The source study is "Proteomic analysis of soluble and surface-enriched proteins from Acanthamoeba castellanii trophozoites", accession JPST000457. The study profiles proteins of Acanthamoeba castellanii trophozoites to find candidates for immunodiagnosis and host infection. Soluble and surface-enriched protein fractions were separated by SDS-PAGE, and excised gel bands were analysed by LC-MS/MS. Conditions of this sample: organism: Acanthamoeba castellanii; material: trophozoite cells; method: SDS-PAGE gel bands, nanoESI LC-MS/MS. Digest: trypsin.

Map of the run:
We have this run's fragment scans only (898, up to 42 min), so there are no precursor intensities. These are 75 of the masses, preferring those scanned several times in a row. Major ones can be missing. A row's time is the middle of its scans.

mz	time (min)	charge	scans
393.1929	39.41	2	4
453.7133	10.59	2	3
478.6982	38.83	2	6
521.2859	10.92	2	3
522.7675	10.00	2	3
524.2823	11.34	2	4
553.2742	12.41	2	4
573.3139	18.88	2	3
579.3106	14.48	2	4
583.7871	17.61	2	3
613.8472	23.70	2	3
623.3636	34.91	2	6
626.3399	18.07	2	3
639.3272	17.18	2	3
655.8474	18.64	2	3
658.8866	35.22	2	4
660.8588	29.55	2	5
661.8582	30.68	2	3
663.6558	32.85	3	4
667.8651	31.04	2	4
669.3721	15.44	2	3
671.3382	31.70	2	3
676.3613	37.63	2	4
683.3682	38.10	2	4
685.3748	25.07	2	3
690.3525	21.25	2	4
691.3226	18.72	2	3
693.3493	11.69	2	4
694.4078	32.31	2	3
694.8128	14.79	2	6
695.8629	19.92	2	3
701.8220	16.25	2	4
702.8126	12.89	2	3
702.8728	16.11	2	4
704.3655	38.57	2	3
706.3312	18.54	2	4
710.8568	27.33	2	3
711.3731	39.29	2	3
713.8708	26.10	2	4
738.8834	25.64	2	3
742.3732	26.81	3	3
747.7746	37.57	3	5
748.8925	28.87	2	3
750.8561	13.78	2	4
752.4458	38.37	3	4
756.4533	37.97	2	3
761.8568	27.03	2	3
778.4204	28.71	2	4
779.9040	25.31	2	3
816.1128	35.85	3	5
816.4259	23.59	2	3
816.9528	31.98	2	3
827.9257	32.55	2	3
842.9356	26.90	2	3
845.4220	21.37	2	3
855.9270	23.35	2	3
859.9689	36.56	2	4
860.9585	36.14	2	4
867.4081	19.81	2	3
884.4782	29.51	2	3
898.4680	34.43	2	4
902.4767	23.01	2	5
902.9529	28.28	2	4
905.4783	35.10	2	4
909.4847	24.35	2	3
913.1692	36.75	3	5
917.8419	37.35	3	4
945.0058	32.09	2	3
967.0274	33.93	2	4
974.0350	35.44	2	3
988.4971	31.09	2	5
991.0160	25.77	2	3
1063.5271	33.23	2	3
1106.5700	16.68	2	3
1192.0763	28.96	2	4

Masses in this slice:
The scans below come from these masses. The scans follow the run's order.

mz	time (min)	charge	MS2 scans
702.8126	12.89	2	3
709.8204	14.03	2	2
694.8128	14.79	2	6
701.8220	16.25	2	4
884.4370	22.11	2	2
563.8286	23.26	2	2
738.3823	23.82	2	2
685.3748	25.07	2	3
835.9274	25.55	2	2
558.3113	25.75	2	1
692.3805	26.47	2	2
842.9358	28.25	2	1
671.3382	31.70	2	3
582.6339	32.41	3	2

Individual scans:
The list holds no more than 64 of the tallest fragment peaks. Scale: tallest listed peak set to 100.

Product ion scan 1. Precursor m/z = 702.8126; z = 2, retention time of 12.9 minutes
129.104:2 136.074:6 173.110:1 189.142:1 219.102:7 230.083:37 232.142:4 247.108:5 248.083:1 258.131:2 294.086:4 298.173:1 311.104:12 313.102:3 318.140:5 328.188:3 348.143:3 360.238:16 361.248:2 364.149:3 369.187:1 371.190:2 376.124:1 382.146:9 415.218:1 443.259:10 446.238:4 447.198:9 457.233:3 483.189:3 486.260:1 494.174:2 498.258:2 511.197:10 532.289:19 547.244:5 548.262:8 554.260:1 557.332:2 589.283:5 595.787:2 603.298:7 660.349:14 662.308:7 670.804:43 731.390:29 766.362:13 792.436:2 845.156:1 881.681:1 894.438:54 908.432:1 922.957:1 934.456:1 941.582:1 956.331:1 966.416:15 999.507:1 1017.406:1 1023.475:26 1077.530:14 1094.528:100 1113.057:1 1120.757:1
Matched peaks: [(360.238, "y3 +GRK"), (532.289, "y5 +GD"), (660.349, "y6 +Q"), (731.390, "y7 +A"), (894.438, "y8 +Y"), (1094.528, "y10 +AE"), (311.104, "b2 +YM[Oxidation]"), (382.146, "b3 +A"), (511.197, "b4 +E"), (129.104, "y1-H2O"), (247.108, "b2-CH4SO"), (136.074, "imm Y")]
Sequence: YM[Oxidation]AEYAQGDGRK
P(correct): 0.99

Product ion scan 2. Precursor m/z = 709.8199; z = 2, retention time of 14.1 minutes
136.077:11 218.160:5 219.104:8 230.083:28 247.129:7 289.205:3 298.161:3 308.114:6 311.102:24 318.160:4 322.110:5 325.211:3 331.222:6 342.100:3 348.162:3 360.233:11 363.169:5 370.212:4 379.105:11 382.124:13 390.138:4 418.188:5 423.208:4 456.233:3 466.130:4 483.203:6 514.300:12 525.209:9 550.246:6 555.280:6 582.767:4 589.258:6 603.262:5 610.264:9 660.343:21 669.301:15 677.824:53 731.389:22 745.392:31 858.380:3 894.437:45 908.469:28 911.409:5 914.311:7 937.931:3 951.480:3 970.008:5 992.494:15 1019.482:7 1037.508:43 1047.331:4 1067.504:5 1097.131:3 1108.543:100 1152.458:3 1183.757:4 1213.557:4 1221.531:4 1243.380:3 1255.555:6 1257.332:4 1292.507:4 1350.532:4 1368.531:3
Relative to scan 1, the neutral mass is about 14.01 Da heavier. Recurring here: scan 1's b2, y3, y6, y7 and y8. Moved by the same mass: scan 1's b4 to 525.209, y10 to 1108.543.
Matched peaks: [(360.233, "y3 +GRK"), (660.343, "y6 +QGD"), (731.389, "y7 +A"), (894.437, "y8 +Y"), (1037.508, "y9 +E[Methyl]"), (1108.543, "y10 +A"), (1255.555, "y11 +M[Oxidation]"), (311.102, "b2 +YM[Oxidation]"), (525.209, "b4 +AE[Methyl]"), (1019.482, "y9-H2O"), (677.824, "parent-CH4SO^2"), (363.169, "internal YAQ"), (136.077, "imm Y")]
Sequence: YM[Oxidation]AE[Methyl]YAQGDGRK
P(correct): 0.90

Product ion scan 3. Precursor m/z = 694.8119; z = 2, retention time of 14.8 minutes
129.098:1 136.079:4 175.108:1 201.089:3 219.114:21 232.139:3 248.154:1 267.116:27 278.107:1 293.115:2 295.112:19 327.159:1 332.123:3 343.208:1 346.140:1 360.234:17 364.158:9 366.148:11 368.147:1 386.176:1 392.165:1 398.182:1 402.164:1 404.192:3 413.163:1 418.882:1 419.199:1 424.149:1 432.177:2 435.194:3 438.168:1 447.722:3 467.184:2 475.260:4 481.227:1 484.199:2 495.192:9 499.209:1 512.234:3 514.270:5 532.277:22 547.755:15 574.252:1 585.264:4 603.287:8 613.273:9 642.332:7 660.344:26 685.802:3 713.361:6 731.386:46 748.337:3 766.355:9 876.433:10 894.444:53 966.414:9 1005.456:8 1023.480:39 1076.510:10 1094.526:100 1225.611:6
Against scan 1, the neutral mass is about 16.00 Da lighter. Shared peaks include scan 1's y3, y5, y6, y7, y8 and y10. Shifted by that mass: that scan's b3 to 366.148, b4 to 495.192.
Matched peaks: [(360.234, "y3 +GRK"), (475.260, "y4 +D"), (532.277, "y5 +G"), (660.344, "y6 +Q"), (731.386, "y7 +A"), (894.444, "y8 +Y"), (447.722, "y8^2"), (1023.480, "y9 +E"), (1094.526, "y10 +A"), (547.755, "y10^2"), (295.112, "b2 +YM"), (366.148, "b3 +A"), (495.192, "b4 +E"), (343.208, "y3-NH3"), (514.270, "y5-H2O"), (642.332, "y6-H2O"), (713.361, "y7-H2O"), (876.433, "y8-H2O"), (1005.456, "y9-H2O"), (1076.510, "y10-H2O"), (267.116, "a2"), (685.802, "parent-H2O^2"), (201.089, "internal AE"), (293.115, "internal EY"), (386.176, "internal GDGR")]
Sequence: YMAEYAQGDGRK
P(correct): 0.99

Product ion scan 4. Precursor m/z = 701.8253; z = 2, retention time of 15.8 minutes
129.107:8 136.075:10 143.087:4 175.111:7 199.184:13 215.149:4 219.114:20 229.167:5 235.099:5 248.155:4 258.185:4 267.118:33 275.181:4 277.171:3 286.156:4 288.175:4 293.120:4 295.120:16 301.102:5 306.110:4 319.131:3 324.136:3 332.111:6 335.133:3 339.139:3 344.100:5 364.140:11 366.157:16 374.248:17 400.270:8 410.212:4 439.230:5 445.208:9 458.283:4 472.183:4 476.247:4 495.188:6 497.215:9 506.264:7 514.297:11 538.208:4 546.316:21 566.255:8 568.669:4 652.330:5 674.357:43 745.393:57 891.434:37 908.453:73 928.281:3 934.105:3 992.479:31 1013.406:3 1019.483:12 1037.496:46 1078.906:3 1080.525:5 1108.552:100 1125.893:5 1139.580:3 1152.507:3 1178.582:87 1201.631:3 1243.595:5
Against scan 3, this peptide measures about 14.03 Da heavier. Shared peaks include that scan's b4. Moved by the same mass: scan 3's y6 to 674.357, y8 to 908.453, y9 to 1037.496.
Matched peaks: [(374.248, "y3 +GR[Methyl]K"), (674.357, "y6 +QGD"), (745.393, "y7 +A"), (908.453, "y8 +Y"), (1037.496, "y9 +E"), (495.188, "b4"), (891.434, "y8-NH3"), (1019.483, "y9-H2O"), (267.118, "a2"), (136.075, "imm Y")]
Sequence: YMAEYAQGDGR[Methyl]K
P(correct): 0.85

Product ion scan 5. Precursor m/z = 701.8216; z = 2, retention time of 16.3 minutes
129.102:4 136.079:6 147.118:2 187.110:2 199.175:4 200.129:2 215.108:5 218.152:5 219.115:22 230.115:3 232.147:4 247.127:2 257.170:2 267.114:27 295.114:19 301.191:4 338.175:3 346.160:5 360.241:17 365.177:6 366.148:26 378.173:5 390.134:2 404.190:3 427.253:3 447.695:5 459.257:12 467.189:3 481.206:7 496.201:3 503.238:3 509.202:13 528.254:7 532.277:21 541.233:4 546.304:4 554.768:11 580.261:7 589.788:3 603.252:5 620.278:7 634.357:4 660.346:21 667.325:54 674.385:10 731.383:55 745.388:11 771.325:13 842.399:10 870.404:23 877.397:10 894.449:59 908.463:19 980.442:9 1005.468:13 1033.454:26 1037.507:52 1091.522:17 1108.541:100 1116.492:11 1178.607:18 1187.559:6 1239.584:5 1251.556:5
Compared with scan 3, this peptide measures about 14.02 Da heavier. Shared peaks include that scan's b2, b3, y3, y5, y6, y7 and y8. Moved by the same mass, divided by the ion's charge: scan 3's b4 to 509.202, y9 to 1037.507, y10 to 1108.541, y10^2 to 554.768.
Matched peaks: [(360.241, "y3 +GRK"), (532.277, "y5 +GD"), (660.346, "y6 +Q"), (731.383, "y7 +A"), (894.449, "y8 +Y"), (1037.507, "y9 +E[Methyl]"), (1108.541, "y10 +A"), (554.768, "y10^2"), (1239.584, "y11 +M"), (295.114, "b2 +YM"), (366.148, "b3 +A"), (509.202, "b4 +E[Methyl]"), (129.102, "y1-H2O"), (1091.522, "y10-NH3"), (267.114, "a2")]
Sequence: YMAE[Methyl]YAQGDGRK
P(correct): 0.90

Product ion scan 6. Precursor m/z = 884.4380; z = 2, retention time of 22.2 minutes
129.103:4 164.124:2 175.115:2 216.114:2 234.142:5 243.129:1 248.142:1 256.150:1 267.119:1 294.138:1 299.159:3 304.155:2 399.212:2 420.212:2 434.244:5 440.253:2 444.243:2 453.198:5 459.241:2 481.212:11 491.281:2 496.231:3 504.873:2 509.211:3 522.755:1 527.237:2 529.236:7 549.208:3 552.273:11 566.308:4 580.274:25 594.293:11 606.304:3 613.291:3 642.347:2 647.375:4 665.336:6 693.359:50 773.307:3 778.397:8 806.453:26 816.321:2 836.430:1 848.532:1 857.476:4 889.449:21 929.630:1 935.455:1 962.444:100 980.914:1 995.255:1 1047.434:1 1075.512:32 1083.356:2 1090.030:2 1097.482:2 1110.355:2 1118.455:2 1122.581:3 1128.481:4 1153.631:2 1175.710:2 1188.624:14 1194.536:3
Matched peaks: [(234.142, "y2 +SK"), (962.444, "y10"), (1075.512, "y11 +L"), (1188.624, "y12 +L"), (580.274, "b5"), (693.359, "b6 +L"), (806.453, "b7 +L"), (129.103, "y1-H2O")]
Sequence: VIDDHLLPSAASDAESK
P(correct): 0.90

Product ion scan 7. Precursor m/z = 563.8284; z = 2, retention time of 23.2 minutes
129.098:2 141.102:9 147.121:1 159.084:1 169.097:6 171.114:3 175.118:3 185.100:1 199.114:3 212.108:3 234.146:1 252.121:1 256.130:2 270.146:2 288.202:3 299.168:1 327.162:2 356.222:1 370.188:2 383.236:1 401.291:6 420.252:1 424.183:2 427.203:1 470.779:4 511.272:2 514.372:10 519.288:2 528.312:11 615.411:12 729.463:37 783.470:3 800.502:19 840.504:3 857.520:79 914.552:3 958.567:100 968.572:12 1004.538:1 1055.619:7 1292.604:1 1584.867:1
Matched peaks: none made
Sequence: unknown

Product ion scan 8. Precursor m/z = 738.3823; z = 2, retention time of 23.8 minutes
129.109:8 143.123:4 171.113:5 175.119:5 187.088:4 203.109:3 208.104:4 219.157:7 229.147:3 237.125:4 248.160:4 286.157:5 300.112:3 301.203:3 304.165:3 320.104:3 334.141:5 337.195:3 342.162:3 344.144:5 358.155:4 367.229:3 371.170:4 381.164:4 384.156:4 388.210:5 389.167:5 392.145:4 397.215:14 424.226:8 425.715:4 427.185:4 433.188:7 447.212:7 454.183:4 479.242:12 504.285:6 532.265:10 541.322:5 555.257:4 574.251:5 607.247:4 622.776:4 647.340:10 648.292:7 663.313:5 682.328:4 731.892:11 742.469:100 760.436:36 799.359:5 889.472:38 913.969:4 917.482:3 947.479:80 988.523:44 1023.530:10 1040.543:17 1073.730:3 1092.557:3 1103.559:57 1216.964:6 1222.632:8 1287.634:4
Matched peaks: [(175.119, "y1 +R"), (304.165, "y2 +E"), (447.212, "y3 +E[Methyl]"), (647.340, "y5 +TV"), (889.472, "y7 +EL"), (988.523, "y8 +V"), (1103.559, "y9 +D"), (171.113, "b2 +VA"), (286.157, "y2-H2O"), (1287.634, "y11-H2O"), (344.144, "internal DVE"), (389.167, "internal ATTD")]
Sequence: VATTDVELTVE[Methyl]ER
P(correct): 0.75
Other possibilities: VATTDVELTVEE[Methyl]R - 0.10
The site of the modification is ambiguous.

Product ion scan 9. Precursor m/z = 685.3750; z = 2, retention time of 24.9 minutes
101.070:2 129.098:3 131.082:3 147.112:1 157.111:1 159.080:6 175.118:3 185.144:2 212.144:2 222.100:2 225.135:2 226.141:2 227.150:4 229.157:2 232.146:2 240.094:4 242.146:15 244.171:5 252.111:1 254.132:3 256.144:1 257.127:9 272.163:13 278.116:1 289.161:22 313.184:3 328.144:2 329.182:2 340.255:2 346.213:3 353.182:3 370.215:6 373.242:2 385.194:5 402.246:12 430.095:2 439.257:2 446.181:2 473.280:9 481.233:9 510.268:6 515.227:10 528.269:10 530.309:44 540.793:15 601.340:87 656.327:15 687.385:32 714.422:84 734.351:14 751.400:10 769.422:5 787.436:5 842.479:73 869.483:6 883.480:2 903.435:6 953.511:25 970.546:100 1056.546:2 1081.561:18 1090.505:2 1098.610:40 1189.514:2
Matched peaks: [(175.118, "y1 +R"), (289.161, "y3 +GG"), (402.246, "y4 +I"), (473.280, "y5 +A"), (530.309, "y6 +G"), (601.340, "y7 +A"), (714.422, "y8 +I"), (842.479, "y9 +Q"), (970.546, "y10 +Q"), (1098.610, "y11 +Q"), (272.163, "b3 +SAL"), (528.269, "b5 +QQ"), (656.327, "b6 +Q"), (769.422, "b7 +I"), (953.511, "y10-NH3"), (1081.561, "y11-NH3"), (510.268, "b5-H2O"), (751.400, "b7-H2O"), (131.082, "a2"), (313.184, "internal ALQ"), (101.070, "imm Q")]
Sequence: SALQQQIAGAIGGR
P(correct): 0.99

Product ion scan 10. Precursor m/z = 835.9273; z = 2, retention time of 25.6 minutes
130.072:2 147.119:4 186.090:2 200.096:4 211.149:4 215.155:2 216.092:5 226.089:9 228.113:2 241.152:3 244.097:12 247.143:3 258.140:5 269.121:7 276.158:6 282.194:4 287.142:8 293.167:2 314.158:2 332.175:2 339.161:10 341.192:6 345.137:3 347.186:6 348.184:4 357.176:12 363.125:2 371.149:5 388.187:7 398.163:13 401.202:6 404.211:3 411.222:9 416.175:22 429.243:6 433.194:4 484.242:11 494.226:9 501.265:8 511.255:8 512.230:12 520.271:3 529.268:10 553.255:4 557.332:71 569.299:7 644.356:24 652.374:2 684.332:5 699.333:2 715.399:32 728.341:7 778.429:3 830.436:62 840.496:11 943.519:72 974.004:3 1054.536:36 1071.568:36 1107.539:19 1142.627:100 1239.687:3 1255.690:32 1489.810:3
Matched peaks: [(276.158, "y2 +EK"), (347.186, "y3 +A"), (557.332, "y5 +PL"), (644.356, "y6 +S"), (715.399, "y7 +A"), (830.436, "y8 +D"), (943.519, "y9 +L"), (1071.568, "y10 +Q"), (1142.627, "y11 +A"), (1255.690, "y12 +L"), (416.175, "b4"), (529.268, "b5 +L"), (258.140, "y2-H2O"), (1054.536, "y10-NH3"), (269.121, "b3-H2O"), (398.163, "b4-H2O"), (511.255, "b5-H2O"), (512.230, "b5-NH3"), (388.187, "a4"), (501.265, "a5"), (357.176, "internal NEL"), (411.222, "internal PLAE")]
Sequence: ATNELAQLDASPLAEK
P(correct): 0.99

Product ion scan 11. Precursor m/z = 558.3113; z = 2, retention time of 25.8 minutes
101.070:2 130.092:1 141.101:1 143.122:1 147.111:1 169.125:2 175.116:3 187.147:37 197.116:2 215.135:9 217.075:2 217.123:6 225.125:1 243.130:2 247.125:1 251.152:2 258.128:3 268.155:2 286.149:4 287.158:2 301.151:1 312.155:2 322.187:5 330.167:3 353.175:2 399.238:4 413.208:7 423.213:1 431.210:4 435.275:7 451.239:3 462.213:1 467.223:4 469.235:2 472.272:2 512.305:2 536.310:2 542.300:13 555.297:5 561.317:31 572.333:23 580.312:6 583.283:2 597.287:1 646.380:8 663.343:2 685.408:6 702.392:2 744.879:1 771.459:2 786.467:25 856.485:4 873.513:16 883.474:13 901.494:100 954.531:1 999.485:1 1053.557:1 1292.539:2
Matched peaks: [(175.116, "y1 +R"), (322.187, "y2 +F"), (435.275, "y3 +L"), (572.333, "y4 +H"), (685.408, "y5 +I"), (786.467, "y6 +T"), (901.494, "y7 +D"), (215.135, "b2 +TI"), (330.167, "b3 +D"), (431.210, "b4 +T"), (555.297, "y4-NH3"), (883.474, "y7-H2O"), (312.155, "b3-H2O"), (413.208, "b4-H2O"), (663.343, "b6-H2O"), (187.147, "a2"), (251.152, "internal IH"), (467.223, "internal DTIH")]
Sequence: TIDTIHLFR
P(correct): 0.99

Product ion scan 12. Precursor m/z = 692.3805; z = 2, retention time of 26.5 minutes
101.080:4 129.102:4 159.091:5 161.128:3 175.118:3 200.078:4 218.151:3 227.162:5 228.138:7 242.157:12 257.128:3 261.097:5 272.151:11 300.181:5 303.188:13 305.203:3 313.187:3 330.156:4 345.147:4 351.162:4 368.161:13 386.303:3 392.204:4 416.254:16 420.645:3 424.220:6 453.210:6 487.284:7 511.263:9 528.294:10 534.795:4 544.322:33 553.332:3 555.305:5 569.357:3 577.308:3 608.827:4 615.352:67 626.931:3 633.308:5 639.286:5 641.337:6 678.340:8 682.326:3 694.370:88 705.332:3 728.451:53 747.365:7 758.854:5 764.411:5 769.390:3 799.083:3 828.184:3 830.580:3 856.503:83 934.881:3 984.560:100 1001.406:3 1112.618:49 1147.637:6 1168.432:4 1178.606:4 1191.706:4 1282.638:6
Compared with scan 9, this peptide measures about 14.01 Da heavier. Shifted by that mass: that scan's y6 to 544.322, y7 to 615.352, y8 to 728.451, y9 to 856.503, y10 to 984.560.
Matched peaks: [(544.322, "y6"), (615.352, "y7 +A"), (728.451, "y8 +I"), (856.503, "y9 +Q"), (984.560, "y10 +Q"), (1112.618, "y11 +Q"), (1178.606, "b13-NH3"), (313.187, "internal ALQ")]
Sequence: SALQQQIAGAIGGR[Methyl]
P(correct): 0.60

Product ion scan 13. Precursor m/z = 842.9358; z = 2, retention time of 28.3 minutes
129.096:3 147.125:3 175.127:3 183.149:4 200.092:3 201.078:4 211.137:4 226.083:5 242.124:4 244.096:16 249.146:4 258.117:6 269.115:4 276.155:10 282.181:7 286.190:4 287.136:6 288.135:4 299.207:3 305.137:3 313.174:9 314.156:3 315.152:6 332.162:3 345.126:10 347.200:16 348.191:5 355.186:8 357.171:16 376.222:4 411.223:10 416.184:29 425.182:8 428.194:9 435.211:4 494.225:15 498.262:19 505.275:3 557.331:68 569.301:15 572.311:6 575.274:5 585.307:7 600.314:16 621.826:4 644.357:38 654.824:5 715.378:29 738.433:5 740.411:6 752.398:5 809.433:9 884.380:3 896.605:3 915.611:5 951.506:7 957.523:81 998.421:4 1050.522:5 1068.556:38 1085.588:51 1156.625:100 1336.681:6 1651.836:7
Matched peaks: none made
Sequence: no reliable match

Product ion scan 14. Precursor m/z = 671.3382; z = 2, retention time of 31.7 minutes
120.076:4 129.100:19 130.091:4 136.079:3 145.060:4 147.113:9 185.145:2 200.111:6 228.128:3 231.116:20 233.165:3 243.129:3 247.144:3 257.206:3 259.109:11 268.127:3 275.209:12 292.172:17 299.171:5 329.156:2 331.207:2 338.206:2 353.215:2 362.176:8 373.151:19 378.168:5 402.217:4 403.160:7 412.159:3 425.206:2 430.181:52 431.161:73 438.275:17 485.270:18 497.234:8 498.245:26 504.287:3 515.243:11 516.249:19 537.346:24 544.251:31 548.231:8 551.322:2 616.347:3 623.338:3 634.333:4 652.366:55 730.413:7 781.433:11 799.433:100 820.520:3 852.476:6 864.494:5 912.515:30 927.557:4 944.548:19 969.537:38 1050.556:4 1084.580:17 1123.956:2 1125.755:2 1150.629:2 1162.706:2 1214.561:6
Matched peaks: [(147.113, "y1 +K"), (275.209, "y2 +K"), (438.275, "y3 +Y"), (537.346, "y4 +V"), (652.366, "y5 +D"), (799.433, "y6 +F"), (912.515, "y7 +L"), (969.537, "y8 +G"), (485.270, "y8^2"), (259.109, "b2 +[Gln->pyro-Glu]-QF"), (373.151, "b3 +N"), (781.433, "y6-H2O"), (412.159, "b4-H2O"), (231.116, "a2"), (378.168, "internal DVY")]
Sequence: [Gln->pyro-Glu]-QFNGLFDVYKK
P(correct): 0.99

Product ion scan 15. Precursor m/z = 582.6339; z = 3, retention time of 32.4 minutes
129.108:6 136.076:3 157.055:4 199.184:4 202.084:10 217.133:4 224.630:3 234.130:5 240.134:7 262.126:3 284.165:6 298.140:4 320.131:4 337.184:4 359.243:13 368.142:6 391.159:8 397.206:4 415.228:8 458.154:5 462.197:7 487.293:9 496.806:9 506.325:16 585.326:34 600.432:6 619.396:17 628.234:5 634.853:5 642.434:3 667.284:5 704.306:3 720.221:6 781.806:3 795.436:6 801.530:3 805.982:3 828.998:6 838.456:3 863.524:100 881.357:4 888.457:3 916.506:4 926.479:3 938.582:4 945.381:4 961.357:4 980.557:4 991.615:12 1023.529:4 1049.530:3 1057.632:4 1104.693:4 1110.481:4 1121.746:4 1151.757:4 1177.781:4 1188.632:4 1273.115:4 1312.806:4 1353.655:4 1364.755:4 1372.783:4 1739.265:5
Matched peaks: [(359.243, "y3 +LAR"), (619.396, "y5 +LF"), (863.524, "y7 +PF"), (991.615, "y8 +K"), (202.084, "b2 +SN"), (1364.755, "y11-NH3"), (1110.481, "b9-NH3"), (136.076, "imm Y")]
Sequence: SNYNFEKPFLFLAR
P(correct): 0.90

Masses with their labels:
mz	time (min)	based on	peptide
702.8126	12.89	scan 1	YM[Oxidation]AEYAQGDGRK
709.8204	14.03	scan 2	YM[Oxidation]AE[Methyl]YAQGDGRK
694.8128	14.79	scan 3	YMAEYAQGDGRK
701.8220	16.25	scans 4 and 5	YMAE[Methyl]YAQGDGRK
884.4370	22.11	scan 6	VIDDHLLPSAASDAESK
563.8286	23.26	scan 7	no label
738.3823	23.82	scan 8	VATTDVELTVE[Methyl]ER (site uncertain)
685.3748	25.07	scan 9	SALQQQIAGAIGGR
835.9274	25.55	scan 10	ATNELAQLDASPLAEK
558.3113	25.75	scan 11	TIDTIHLFR
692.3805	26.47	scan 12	SALQQQIAGAIGGR[Methyl] (uncertain)
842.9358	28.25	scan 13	no label
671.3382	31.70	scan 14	[Gln->pyro-Glu]-QFNGLFDVYKK
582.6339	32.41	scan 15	SNYNFEKPFLFLAR